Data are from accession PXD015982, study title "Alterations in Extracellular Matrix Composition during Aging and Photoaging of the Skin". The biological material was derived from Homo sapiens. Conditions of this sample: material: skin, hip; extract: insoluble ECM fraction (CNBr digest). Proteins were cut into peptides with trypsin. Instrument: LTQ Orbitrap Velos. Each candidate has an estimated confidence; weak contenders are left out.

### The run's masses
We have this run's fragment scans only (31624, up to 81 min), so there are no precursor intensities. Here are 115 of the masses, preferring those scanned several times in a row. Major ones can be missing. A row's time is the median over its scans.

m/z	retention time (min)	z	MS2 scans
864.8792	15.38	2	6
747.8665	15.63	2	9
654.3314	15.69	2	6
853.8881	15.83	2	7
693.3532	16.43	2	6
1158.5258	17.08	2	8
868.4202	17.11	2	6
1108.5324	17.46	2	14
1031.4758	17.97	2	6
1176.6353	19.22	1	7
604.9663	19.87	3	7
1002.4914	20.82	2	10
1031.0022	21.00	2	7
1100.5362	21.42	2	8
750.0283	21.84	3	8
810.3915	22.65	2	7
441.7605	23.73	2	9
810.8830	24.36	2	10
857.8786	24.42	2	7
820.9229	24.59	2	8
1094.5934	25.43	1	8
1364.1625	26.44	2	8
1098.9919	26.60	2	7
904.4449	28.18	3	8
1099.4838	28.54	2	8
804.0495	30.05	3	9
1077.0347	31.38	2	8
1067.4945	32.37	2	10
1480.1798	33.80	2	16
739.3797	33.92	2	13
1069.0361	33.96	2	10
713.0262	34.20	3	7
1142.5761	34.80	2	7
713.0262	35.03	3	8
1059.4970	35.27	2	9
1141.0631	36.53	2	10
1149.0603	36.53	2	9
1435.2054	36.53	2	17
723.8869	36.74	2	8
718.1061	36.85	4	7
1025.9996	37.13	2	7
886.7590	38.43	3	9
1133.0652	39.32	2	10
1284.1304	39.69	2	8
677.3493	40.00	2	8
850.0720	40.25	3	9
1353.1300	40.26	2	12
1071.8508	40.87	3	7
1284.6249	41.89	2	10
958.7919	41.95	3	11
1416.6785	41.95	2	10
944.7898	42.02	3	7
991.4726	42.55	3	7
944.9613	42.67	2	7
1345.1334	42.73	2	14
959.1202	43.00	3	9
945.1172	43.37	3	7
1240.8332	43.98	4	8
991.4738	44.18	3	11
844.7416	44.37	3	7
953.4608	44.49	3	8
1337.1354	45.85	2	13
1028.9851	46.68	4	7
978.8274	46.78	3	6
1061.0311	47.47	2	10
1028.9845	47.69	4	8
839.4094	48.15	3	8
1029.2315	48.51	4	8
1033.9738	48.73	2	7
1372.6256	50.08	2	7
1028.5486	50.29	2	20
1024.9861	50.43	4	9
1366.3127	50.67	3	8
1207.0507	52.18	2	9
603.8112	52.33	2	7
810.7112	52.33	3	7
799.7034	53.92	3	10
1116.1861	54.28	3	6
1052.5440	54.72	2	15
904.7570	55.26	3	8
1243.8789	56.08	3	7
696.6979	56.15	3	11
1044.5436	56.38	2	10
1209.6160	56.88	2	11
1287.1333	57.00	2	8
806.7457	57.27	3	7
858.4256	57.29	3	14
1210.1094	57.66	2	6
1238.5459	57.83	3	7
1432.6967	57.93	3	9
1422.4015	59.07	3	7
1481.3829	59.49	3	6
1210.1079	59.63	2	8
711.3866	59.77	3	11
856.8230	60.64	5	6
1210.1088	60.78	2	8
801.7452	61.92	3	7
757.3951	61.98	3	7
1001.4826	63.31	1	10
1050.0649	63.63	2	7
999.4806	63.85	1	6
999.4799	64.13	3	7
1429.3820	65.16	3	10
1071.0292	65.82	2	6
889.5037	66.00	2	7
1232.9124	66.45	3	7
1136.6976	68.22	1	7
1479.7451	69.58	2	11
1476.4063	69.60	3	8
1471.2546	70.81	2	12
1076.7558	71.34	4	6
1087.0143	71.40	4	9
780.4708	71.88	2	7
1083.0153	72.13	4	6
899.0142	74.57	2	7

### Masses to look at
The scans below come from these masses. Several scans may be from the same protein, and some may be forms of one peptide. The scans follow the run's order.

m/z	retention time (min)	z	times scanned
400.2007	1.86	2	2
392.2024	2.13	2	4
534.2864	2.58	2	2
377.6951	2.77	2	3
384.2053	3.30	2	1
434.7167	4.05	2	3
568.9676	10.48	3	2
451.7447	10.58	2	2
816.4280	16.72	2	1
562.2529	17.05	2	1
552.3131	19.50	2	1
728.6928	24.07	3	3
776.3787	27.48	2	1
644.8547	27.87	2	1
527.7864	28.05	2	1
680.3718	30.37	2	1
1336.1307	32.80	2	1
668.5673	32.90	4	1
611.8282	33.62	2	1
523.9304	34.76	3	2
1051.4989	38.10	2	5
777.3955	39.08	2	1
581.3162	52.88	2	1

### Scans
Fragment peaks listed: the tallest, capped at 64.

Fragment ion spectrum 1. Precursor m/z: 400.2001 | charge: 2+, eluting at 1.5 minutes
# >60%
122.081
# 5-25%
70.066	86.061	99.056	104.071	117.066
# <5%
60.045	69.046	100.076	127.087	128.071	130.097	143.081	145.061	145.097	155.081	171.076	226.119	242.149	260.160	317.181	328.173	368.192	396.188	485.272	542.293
Leading candidate: GSP(ox)GPAGP(ox)K
Posterior probability: 0.75
Source protein: Collagen alpha-1(I) chain (COL1A1, P02452), if the peptide is right
Matched peaks: 60.045 imm(S); 70.066 imm(P); 117.066 a2; 145.061 b2; 242.149 y2-H2O; 260.160 y2; 317.181 y3; 328.173 y7^2+; 485.272 y5; 542.293 y6

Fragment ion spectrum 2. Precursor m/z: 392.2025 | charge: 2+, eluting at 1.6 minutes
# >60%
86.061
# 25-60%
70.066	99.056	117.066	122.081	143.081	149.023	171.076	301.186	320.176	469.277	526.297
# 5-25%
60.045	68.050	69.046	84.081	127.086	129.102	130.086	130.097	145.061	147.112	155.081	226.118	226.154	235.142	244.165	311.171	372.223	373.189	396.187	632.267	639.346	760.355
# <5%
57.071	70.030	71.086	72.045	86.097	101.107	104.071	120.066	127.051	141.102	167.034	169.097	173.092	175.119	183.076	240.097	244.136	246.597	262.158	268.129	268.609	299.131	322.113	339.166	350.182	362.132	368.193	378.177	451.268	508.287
Leading candidate: GSP(ox)GPAGPK
Posterior probability: 0.90
Source protein: Collagen alpha-1(I) chain (COL1A1, P02452)
Matched peaks: 60.045 imm(S); 70.066 imm(P); 84.081 imm(K-NH3); 101.107 imm(K); 117.066 a2; 127.051 b2-H2O; 129.102 y1-H2O; 130.086 y1-NH3; 145.061 b2; 147.112 y1; 226.118 internal-GPA; 226.154 y2-H2O; 235.142 y5^2+; 240.097 b3-H2O; 244.165 y2; 268.129 internal-P(ox)GP; 301.186 y3; 320.176 y7^2+; 339.166 internal-P(ox)GPA; 372.223 y4; 396.187 internal-P(ox)GPAG; 469.277 y5; 526.297 y6; 639.346 y7

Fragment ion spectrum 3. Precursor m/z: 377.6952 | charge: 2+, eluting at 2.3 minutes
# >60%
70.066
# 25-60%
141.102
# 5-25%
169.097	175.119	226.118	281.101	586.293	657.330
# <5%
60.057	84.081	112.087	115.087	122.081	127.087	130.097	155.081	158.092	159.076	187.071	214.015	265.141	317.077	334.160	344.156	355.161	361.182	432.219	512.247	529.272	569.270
Leading candidate: PAGPAGER
Posterior probability: 0.99
Source protein: Collagen alpha-1(I) chain (COL1A1, P02452) (or a close relative)
Matched peaks: 70.066 imm(P); 112.087 imm(R-NH3); 127.087 internal-GP-CO; 141.102 a2; 155.081 internal-GP; 158.092 y1-NH3; 159.076 internal-GE-CO; 169.097 b2; 175.119 y1; 187.071 internal-GE; 226.118 b3; 265.141 y5^2+; 344.156 y3-NH3; 355.161 internal-PAGE; 361.182 y3; 432.219 y4; 512.247 y5-NH3; 529.272 y5; 569.270 y6-NH3; 586.293 y6; 657.330 y7

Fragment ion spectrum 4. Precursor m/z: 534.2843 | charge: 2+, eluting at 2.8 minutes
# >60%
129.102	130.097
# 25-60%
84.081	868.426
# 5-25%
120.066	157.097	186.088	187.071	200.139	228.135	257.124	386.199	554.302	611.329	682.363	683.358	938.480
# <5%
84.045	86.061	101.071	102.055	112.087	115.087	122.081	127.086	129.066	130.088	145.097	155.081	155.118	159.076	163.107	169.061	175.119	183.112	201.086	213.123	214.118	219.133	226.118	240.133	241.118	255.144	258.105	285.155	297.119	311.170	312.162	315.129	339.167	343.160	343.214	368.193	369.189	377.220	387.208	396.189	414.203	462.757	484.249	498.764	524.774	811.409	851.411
Leading candidate: AKGEAGPQGPR
Posterior probability: 0.99
Source protein: Collagen alpha-1(I) chain (COL1A1, P02452)
Matched peaks: 84.045 imm(E-H2O); 84.081 imm(K-NH3); 101.071 imm(Q); 102.055 imm(E); 112.087 imm(R-NH3); 175.119 y1; 183.112 b2-NH3; 200.139 b2; 226.118 internal-AGP; 240.133 b3-NH3; 255.144 y2-NH3; 315.129 internal-GEAG; 368.193 b4-H2O; 386.199 b4; 498.764 y10^2+; 554.302 y5; 611.329 y6; 682.363 y7; 811.409 y8; 868.426 y9

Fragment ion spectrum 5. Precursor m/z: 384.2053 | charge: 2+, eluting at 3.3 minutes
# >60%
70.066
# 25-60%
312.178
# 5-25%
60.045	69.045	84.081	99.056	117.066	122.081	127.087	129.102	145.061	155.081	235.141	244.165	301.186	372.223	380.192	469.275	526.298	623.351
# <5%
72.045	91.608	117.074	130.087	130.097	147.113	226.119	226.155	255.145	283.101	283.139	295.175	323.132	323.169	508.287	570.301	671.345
Relative to scan 2, this peptide measures about 15.99 Da lighter. The peaks in common include scan 2's b2, y1, y2, y3, y4, y5, y5^2+ and y6. Shifted by that mass, divided by the ion's charge: that scan's y7 to 623.351, y7^2+ to 312.178.
Leading candidate: GSPGPAGPK
Posterior probability: 0.99
Source protein: Collagen alpha-1(I) chain (COL1A1, P02452)
Matched peaks: 60.045 imm(S); 70.066 imm(P); 84.081 imm(K-NH3); 117.066 a2; 127.087 internal-PG-CO; 129.102 y1-H2O; 130.087 y1-NH3; 145.061 b2; 147.113 y1; 155.081 internal-PG; 226.119 internal-GPA; 226.155 y2-H2O; 235.141 y5^2+; 244.165 y2; 283.139 internal-GPAG; 301.186 y3; 312.178 y7^2+; 323.169 internal-PGPA; 372.223 y4; 380.192 internal-PGPAG; 469.275 y5; 526.298 y6; 623.351 y7

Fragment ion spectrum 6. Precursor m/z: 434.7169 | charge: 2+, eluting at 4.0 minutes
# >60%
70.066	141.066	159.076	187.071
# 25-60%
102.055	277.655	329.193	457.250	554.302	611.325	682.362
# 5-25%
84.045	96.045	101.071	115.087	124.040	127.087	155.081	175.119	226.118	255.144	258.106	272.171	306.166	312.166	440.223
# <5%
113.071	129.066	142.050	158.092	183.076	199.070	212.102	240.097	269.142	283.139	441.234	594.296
Relative to scan 4, this peptide measures about 199.13 Da lighter. Recurring here: that scan's y1, y5, y6 and y7. Shifted by that mass: scan 4's b4 to 187.071 (b2 here).
Leading candidate: GEAGPQGPR
Posterior probability: 0.99
Source protein: Collagen alpha-1(I) chain (COL1A1, P02452)
Matched peaks: 70.066 imm(P); 84.045 imm(E-H2O); 101.071 imm(Q); 102.055 imm(E); 127.087 internal-GP-CO; 129.066 internal-AG; 155.081 internal-GP; 158.092 y1-NH3; 159.076 a2; 175.119 y1; 187.071 b2; 226.118 internal-PQ; 240.097 b3-H2O; 255.144 y2-NH3; 258.106 b3; 269.142 y5-NH3^2+; 272.171 y2; 277.655 y5^2+; 283.139 internal-GPQ; 306.166 y6^2+; 312.166 y3-NH3; 329.193 y3; 440.223 y4-NH3; 457.250 y4; 554.302 y5; 594.296 y6-NH3; 611.325 y6; 682.362 y7

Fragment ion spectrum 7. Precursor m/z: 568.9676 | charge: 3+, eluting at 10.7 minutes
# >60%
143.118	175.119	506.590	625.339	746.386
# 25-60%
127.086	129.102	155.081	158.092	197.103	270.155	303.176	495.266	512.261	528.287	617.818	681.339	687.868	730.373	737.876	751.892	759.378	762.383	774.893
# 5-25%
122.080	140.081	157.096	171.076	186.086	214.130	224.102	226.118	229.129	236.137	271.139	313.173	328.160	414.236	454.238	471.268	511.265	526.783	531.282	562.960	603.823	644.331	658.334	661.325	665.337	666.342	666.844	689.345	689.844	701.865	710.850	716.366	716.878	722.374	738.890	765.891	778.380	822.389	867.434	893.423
Leading candidate: GLP(ox)GERGRP(ox)GAPGPAGAR
Posterior probability: 0.35
Source protein: Collagen alpha-1(I) chain (COL1A1, P02452), if the peptide is right
Matched peaks: 127.086 internal-PG-CO; 143.118 a2; 155.081 internal-PG; 158.092 y1-NH3; 171.076 internal-P(ox)G; 175.119 y1; 214.130 internal-RG; 226.118 internal-GAP; 229.129 y2-NH3; 236.137 y5^2+; 270.155 internal-RP(ox); 303.176 y3; 313.173 y7^2+; 454.238 y5-NH3; 471.268 y5; 511.265 y6-NH3; 528.287 y6; 562.960 prec-H2O^3+; 617.818 b13^2+; 625.339 y7; 665.337 b7-H2O; 666.342 b14^2+; 666.844 b14^2+ isotope; 701.865 b15^2+; 730.373 b16^2+; 759.378 y16-NH3^2+; 765.891 b17^2+

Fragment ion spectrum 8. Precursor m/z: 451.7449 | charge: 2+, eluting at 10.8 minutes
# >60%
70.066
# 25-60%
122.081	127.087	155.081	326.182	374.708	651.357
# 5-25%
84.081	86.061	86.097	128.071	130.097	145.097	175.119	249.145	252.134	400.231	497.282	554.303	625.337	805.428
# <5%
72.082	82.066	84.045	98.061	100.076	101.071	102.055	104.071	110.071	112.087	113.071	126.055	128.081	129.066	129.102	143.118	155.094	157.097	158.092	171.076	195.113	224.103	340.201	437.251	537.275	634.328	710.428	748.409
Leading candidate: PGPPGPPGAR
Posterior probability: 0.99
Source protein: Collagen alpha-1(I) chain (COL1A1, P02452) (or a close relative)
Matched peaks: 70.066 imm(P); 101.071 internal-GA-CO; 112.087 imm(R-NH3); 127.087 a2; 129.066 internal-GA; 155.081 b2; 158.092 y1-NH3; 175.119 y1; 195.113 internal-PP; 249.145 y5^2+; 252.134 b3; 326.182 y7^2+; 374.708 y8^2+; 400.231 y4; 497.282 y5; 537.275 y6-NH3; 554.303 y6; 634.328 y7-NH3; 651.357 y7; 748.409 y8; 805.428 y9

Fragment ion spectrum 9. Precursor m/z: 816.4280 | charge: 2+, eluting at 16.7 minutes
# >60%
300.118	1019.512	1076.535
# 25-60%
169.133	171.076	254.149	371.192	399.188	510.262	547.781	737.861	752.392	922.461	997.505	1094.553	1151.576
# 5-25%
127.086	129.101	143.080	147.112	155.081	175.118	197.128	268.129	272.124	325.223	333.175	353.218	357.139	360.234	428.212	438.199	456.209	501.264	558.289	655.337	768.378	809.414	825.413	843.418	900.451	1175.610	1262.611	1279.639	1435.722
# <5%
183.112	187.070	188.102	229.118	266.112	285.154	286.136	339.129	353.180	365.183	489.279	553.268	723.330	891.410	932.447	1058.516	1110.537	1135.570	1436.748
Leading candidate: PVGVQGPPGPAGEEGKR
Posterior probability: 0.99
Source protein: Collagen alpha-1(I) chain (COL1A1, P02452)
Matched peaks: 169.133 a2; 175.118 y1; 197.128 b2; 254.149 b3; 285.154 internal-GVQ; 325.223 a4; 353.218 b4; 360.234 y3; 489.279 y4; 547.781 y11^2+; 825.413 y8-H2O; 900.451 y9; 997.505 y10; 1076.535 y11-H2O; 1094.553 y11; 1151.576 y12; 1262.611 y13-NH3; 1279.639 y13; 1435.722 y15

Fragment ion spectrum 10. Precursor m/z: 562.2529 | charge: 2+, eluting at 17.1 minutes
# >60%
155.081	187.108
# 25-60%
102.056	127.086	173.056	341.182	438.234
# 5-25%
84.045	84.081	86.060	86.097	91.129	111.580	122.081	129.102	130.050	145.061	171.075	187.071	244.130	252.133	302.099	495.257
Leading candidate: DGEAGAQGPPGPA
Posterior probability: 0.99
Source protein: Collagen alpha-1(I) chain (COL1A1, P02452)
Matched peaks: 84.045 imm(E-H2O); 102.056 imm(E); 127.086 internal-GP-CO; 145.061 a2; 155.081 internal-GP; 173.056 b2; 187.071 internal-GE; 187.108 y2; 244.130 y3; 252.133 internal-GPP; 302.099 b3; 341.182 y4; 438.234 y5; 495.257 y6

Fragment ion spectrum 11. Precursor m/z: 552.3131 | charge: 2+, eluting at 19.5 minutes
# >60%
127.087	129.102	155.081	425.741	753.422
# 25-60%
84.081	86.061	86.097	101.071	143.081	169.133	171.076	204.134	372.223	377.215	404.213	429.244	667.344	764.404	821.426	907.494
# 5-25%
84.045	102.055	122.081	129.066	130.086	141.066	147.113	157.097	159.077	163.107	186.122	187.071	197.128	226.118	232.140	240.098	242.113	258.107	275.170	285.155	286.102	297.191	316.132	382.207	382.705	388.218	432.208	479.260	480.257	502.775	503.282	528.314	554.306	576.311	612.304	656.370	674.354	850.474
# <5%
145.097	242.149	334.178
Leading candidate: VPGPPGAVGPAGK
Posterior probability: 0.99
Source protein: Collagen alpha-1(I) chain (COL1A1, P02452)
Matched peaks: 84.081 imm(K-NH3); 129.102 y1-H2O; 130.086 y1-NH3; 147.113 y1; 169.133 a2; 186.122 y2-H2O; 197.128 b2; 204.134 y2; 226.118 internal-PGA; 275.170 y3; 285.155 internal-GAVG; 372.223 y4; 377.215 y9^2+; 382.207 internal-PGAVG; 425.741 y10^2+; 429.244 y5; 479.260 internal-PPGAVG; 502.775 y12^2+; 528.314 y6; 576.311 b7; 656.370 y8; 753.422 y9; 850.474 y10; 907.494 y11

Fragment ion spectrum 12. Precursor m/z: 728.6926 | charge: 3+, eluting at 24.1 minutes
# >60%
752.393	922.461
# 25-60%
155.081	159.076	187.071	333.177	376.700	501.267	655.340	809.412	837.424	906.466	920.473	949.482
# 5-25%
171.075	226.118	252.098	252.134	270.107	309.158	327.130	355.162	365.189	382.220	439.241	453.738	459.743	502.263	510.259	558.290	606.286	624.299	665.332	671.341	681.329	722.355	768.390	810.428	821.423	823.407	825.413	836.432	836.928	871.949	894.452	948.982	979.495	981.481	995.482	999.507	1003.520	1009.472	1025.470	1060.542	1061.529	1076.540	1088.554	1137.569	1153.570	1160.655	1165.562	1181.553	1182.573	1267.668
Leading candidate: GETGPAGRP(ox)GEVGPPGPPGPAGEK
Posterior probability: 0.70
Source protein: Collagen alpha-1(I) chain (COL1A1, P02452), if the peptide is right
Matched peaks: 155.081 internal-GP; 159.076 a2; 171.075 internal-P(ox)G; 187.071 b2; 226.118 internal-GPA; 252.134 internal-GPP; 270.107 b3-H2O; 309.158 internal-GPPG; 327.130 b4-H2O; 333.177 y3; 355.162 internal-PAGE; 376.700 y8^2+; 382.220 internal-PAGR; 453.738 y10^2+; 501.267 y5; 502.263 y11^2+; 558.290 y6; 655.340 y7; 752.393 y8; 809.412 y9; 836.432 y18^2+; 871.949 y19^2+; 906.466 y10; 920.473 y20^2+; 948.982 y21^2+; 949.482 y21^2+ isotope; 999.507 y22^2+; 1003.520 y11; 1025.470 b11; 1060.542 y12; 1181.553 b13

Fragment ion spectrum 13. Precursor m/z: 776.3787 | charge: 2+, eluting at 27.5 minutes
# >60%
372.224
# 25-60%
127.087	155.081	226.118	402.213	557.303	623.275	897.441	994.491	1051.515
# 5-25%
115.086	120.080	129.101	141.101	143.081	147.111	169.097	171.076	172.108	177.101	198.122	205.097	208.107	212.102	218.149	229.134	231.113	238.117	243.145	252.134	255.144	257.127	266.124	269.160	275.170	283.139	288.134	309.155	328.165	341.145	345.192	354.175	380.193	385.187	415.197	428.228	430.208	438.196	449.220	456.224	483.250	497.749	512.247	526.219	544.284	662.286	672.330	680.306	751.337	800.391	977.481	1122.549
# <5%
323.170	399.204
Leading candidate: GPAGFAGPPGADGQPGAK
Posterior probability: 0.99
Source protein: Collagen alpha-1(I) chain (COL1A1, P02452) (or a close relative)
Matched peaks: 120.080 imm(F); 127.087 a2; 129.101 y1-H2O; 141.101 internal-PA-CO; 147.111 y1; 155.081 b2; 169.097 internal-PA; 177.101 internal-GF-CO; 198.122 a3; 205.097 internal-GF; 208.107 b3-H2O; 218.149 y2; 226.118 b3; 252.134 internal-GPP; 255.144 a4; 275.170 y3; 283.139 b4; 309.155 internal-GPPG; 323.170 internal-AGPP; 341.145 internal-PGAD; 354.175 internal-QPGA; 372.224 y4; 402.213 a5; 430.208 b5; 438.196 internal-PPGAD; 449.220 y10^2+; 483.250 y5-NH3; 497.749 y11^2+; 557.303 y6; 672.330 y7; 800.391 y9; 897.441 y10; 994.491 y11; 1051.515 y12; 1122.549 y13

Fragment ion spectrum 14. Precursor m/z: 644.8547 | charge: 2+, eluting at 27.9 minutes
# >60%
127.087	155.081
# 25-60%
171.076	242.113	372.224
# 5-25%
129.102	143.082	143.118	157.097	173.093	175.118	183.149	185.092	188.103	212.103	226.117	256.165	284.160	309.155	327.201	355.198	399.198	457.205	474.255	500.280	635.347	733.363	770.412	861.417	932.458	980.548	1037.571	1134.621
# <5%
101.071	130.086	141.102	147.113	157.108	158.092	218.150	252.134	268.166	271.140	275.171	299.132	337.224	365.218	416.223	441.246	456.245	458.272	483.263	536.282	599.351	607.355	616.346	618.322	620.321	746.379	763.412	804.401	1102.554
Leading candidate: GPPGPIGNVGAPGAK
Posterior probability: 0.99
Source protein: Collagen alpha-1(I) chain (COL1A1, P02452)
Matched peaks: 127.087 a2; 129.102 y1-H2O; 130.086 y1-NH3; 147.113 y1; 155.081 b2; 157.097 internal-VG; 218.150 y2; 226.117 internal-GAP; 252.134 b3; 268.166 internal-GPI; 271.140 internal-GNV; 275.171 y3; 309.155 b4; 355.198 y4-NH3; 365.218 internal-PGPI; 372.224 y4; 500.280 y6; 536.282 internal-PGPIGN; 599.351 y7; 616.346 y14^2+; 770.412 y9; 980.548 y11; 1037.571 y12; 1134.621 y13

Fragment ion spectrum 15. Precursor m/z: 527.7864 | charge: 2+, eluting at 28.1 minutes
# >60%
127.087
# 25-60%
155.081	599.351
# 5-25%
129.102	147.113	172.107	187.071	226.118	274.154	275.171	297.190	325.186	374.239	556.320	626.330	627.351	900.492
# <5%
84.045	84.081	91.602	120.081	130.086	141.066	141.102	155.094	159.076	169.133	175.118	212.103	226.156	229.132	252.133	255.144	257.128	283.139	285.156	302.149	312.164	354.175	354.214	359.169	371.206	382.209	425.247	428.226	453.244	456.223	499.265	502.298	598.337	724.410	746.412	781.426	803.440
Leading candidate: GPPGFPGAVGAK
Posterior probability: 0.99
Source protein: Collagen alpha-1(I) chain (COL1A1, P02452)
Matched peaks: 84.081 imm(K-NH3); 120.081 imm(F); 127.087 a2; 129.102 y1-H2O; 130.086 y1-NH3; 147.113 y1; 155.081 b2; 226.118 internal-PGA; 252.133 b3; 275.171 y3; 285.156 internal-GAVG; 302.149 internal-PGF; 325.186 internal-PGAV; 359.169 internal-GFPG; 374.239 y4; 382.209 internal-PGAVG; 428.226 a5; 453.244 internal-PGAVGA; 456.223 b5; 502.298 y6; 599.351 y7; 746.412 y8; 803.440 y9; 900.492 y10

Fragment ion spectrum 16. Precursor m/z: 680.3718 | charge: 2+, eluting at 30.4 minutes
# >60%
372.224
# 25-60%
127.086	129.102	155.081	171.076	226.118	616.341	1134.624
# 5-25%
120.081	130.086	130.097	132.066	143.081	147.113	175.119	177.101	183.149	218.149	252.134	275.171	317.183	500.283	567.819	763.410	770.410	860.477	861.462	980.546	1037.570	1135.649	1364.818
Against scan 14, the neutral mass is about 71.03 Da heavier. Shared peaks include that scan's y3, y4, y6, y9, y11, y12, y13 and y14^2+. Moved by the same mass: scan 14's b2 to 226.118 (b3 here).
Leading candidate: AGPPGPIGNVGAPGAK
Posterior probability: 0.99
Source protein: Collagen alpha-1(I) chain (COL1A1, P02452)
Matched peaks: 127.086 internal-GP-CO; 129.102 y1-H2O; 130.086 y1-NH3; 147.113 y1; 155.081 internal-GP; 218.149 y2; 226.118 b3; 252.134 internal-GPP; 275.171 y3; 372.224 y4; 500.283 y6; 567.819 y13^2+; 616.341 y14^2+; 770.410 y9; 980.546 y11; 1037.570 y12; 1134.624 y13

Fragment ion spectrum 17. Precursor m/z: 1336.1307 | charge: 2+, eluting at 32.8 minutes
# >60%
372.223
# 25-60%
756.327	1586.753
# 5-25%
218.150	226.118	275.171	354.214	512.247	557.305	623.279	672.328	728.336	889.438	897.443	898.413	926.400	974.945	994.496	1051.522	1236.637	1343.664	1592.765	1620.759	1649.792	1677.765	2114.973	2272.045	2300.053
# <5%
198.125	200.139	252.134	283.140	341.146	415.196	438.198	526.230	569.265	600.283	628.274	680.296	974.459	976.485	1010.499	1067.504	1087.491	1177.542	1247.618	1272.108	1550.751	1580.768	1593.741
Leading candidate: no peptide assigned

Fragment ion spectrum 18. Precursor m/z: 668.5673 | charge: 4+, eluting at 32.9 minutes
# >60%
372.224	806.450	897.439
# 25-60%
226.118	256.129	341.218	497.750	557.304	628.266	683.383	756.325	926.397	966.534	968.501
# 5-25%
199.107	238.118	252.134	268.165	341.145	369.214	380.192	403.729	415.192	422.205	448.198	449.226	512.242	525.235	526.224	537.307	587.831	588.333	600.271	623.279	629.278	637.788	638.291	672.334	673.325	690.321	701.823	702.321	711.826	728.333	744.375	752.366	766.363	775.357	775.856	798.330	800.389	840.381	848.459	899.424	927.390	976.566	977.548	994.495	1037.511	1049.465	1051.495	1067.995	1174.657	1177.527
Leading candidate: GAP(ox)GDRGEP(ox)GPPGPAGFAGPPGADGQPGAK
Posterior probability: 0.30
Source protein: Collagen alpha-1(I) chain (COL1A1, P02452), if the peptide is right
Matched peaks: 226.118 internal-GPA; 252.134 internal-GPP; 341.145 internal-PGAD; 372.224 y4; 380.192 internal-PGPAG; 422.205 internal-P(ox)GPPG; 449.226 y10^2+; 497.750 y11^2+; 526.224 internal-PGADGQ; 557.304 y6; 628.266 internal-P(ox)GDRGE; 629.278 b14-NH3^2+; 637.788 b14^2+; 638.291 b14^2+ isotope; 672.334 y7; 701.823 b16^2+; 702.321 b16^2+ isotope; 728.333 a8; 756.325 b8; 766.363 b17-H2O^2+; 775.357 b17^2+; 775.856 b17^2+ isotope; 800.389 y9; 897.439 y10; 926.397 b10; 994.495 y11; 1049.465 b24-NH3^2+; 1051.495 y24^2+; 1177.527 b13

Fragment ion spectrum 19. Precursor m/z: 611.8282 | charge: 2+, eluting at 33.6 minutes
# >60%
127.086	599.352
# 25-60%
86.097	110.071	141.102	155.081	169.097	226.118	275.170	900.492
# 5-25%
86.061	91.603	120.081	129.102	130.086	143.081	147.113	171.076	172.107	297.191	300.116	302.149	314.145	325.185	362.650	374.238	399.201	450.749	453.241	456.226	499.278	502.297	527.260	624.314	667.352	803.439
Relative to scan 15, the neutral mass is about 168.08 Da heavier. Recurring here: that scan's y1, y3, y4, y6, y7, y9 and y10. Moved by the same mass: that scan's b5 to 624.314 (b7 here).
Leading candidate: PAGPPGFPGAVGAK
Posterior probability: 0.90
Source protein: Collagen alpha-1(I) chain (COL1A1, P02452)
Matched peaks: 120.081 imm(F); 127.086 internal-GP-CO; 129.102 y1-H2O; 130.086 y1-NH3; 141.102 a2; 147.113 y1; 155.081 internal-GP; 169.097 b2; 226.118 b3; 275.170 y3; 302.149 internal-PGF; 325.185 internal-PGAV; 374.238 y4; 399.201 internal-PPGF; 450.749 y10^2+; 453.241 internal-PGAVGA; 456.226 internal-PGFPG; 499.278 y11^2+; 502.297 y6; 527.260 internal-PGFPGA; 599.352 y7; 624.314 b7; 803.439 y9; 900.492 y10

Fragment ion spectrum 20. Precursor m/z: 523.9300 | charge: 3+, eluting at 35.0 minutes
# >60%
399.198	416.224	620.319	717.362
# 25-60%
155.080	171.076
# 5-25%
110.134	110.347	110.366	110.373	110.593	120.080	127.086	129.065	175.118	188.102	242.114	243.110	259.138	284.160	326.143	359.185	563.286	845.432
Leading candidate: GANGAP(ox)GIAGAPGFP(ox)GAR
Posterior probability: 0.35
Source protein: Collagen alpha-1(I) chain (COL1A1, P02452), if the peptide is right
Matched peaks: 120.080 imm(F); 127.086 internal-PG-CO; 129.065 b2; 155.080 internal-PG; 171.076 internal-P(ox)G; 175.118 y1; 242.114 internal-GAP(ox); 243.110 b3; 284.160 internal-P(ox)GI; 359.185 y7^2+; 399.198 y4-NH3; 416.224 y4; 563.286 y5; 620.319 y6; 717.362 y7; 845.432 y9

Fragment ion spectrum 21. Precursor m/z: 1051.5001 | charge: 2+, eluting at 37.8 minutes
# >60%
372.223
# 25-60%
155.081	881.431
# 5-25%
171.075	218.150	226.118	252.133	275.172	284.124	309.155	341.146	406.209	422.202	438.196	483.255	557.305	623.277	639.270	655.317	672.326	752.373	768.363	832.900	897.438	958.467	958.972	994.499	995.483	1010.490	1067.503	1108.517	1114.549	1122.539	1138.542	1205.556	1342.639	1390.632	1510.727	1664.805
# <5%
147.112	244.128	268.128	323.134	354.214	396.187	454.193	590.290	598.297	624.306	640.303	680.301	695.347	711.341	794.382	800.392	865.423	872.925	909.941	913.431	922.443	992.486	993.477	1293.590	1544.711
Leading candidate: no reliable match

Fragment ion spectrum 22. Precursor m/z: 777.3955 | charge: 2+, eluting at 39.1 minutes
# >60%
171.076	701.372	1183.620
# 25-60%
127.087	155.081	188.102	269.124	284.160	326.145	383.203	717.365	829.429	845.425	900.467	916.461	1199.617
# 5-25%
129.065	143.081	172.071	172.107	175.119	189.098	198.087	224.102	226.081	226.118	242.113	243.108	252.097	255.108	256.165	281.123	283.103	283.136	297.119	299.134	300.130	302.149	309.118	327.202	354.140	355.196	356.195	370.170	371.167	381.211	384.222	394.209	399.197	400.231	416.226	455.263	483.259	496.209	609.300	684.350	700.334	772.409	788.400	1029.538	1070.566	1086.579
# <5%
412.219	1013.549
Leading candidate: GANGAP(ox)GIAGAPGFPGAR
Posterior probability: 0.30
Other contenders: GANGAPGIAGAPGFP(ox)GAR, probability 0.20; GANGAPGIAGAP(ox)GFPGAR, probability 0.20
The fragments leave the site open.
Source protein: Collagen alpha-1(I) chain (COL1A1, P02452), if the peptide is right
Matched peaks for the leading candidate: 129.065 b2; 175.119 y1; 226.081 b3-NH3; 226.118 internal-GAP; 242.113 internal-GAP(ox); 243.108 b3; 283.103 b4-NH3; 284.160 internal-P(ox)GI; 299.134 internal-GAP(ox)G; 300.130 b4; 302.149 internal-PGF; 354.140 b5-NH3; 355.196 internal-AP(ox)GI; 371.167 b5; 383.203 y4-NH3; 400.231 y4; 412.219 internal-P(ox)GIAG; 483.259 internal-P(ox)GIAGA; 684.350 y7-NH3; 701.372 y7; 772.409 y8; 829.429 y9; 900.467 y10; 1013.549 y11; 1070.566 y12; 1183.620 y13

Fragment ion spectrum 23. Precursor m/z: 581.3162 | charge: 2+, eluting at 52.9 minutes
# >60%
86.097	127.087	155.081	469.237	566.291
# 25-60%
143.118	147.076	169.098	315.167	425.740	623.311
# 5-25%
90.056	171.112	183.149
Leading candidate: GLTGPIGPPGPAGA
Posterior probability: 0.99
Source protein: Collagen alpha-1(I) chain (COL1A1, P02452) (or a close relative)
Matched peaks: 86.097 imm(L/I); 90.056 y1; 127.087 internal-GP-CO; 143.118 a2; 147.076 y2; 155.081 internal-GP; 169.098 internal-PA; 171.112 b2; 315.167 y4; 469.237 y6; 566.291 y7; 623.311 y8

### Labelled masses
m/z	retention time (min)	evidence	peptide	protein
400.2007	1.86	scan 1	GSP(ox)GPAGP(ox)K (uncertain)	COL1A1, if the peptide is right
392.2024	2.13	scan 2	GSP(ox)GPAGPK	COL1A1
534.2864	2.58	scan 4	AKGEAGPQGPR	COL1A1
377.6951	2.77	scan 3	PAGPAGER	COL1A1 (or a close relative)
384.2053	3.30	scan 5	GSPGPAGPK	COL1A1
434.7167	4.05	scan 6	GEAGPQGPR	COL1A1
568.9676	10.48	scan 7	GLP(ox)GERGRP(ox)GAPGPAGAR (only a guess)	COL1A1, if the peptide is right
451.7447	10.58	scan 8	PGPPGPPGAR	COL1A1 (or a close relative)
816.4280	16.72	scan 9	PVGVQGPPGPAGEEGKR	COL1A1
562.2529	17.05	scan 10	DGEAGAQGPPGPA	COL1A1
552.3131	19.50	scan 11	VPGPPGAVGPAGK	COL1A1
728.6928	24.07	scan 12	GETGPAGRP(ox)GEVGPPGPPGPAGEK (uncertain)	COL1A1, if the peptide is right
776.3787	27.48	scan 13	GPAGFAGPPGADGQPGAK	COL1A1 (or a close relative)
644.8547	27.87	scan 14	GPPGPIGNVGAPGAK	COL1A1
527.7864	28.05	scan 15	GPPGFPGAVGAK	COL1A1
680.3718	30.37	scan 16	AGPPGPIGNVGAPGAK	COL1A1
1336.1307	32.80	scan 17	unknown	-
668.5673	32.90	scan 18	GAP(ox)GDRGEP(ox)GPPGPAGFAGPPGADGQPGAK (only a guess)	COL1A1, if the peptide is right
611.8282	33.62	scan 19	PAGPPGFPGAVGAK	COL1A1
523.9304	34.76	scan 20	GANGAP(ox)GIAGAPGFP(ox)GAR (only a guess)	COL1A1, if the peptide is right
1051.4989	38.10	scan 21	unknown	-
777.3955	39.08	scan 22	GANGAP(ox)GIAGAPGFPGAR (only a guess)	COL1A1, if the peptide is right
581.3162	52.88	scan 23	GLTGPIGPPGPAGA	COL1A1 (or a close relative)

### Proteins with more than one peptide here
- Scans 2, 3, 4, 5, 6, 8, 9, 10, 11, 13, 14, 15, 16, 19 and 23: 14 peptides of Collagen alpha-1(I) chain (COL1A1, P02452). These scans cover residues 339-361, 453-469, 512-520, 565-574, 600-631, 764-777, 809-826 and 847-862 of its 1464 residues. 4 of the peptides could also come from a close relative. Scans 1, 7, 12, 18, 20 and 22 may belong here too.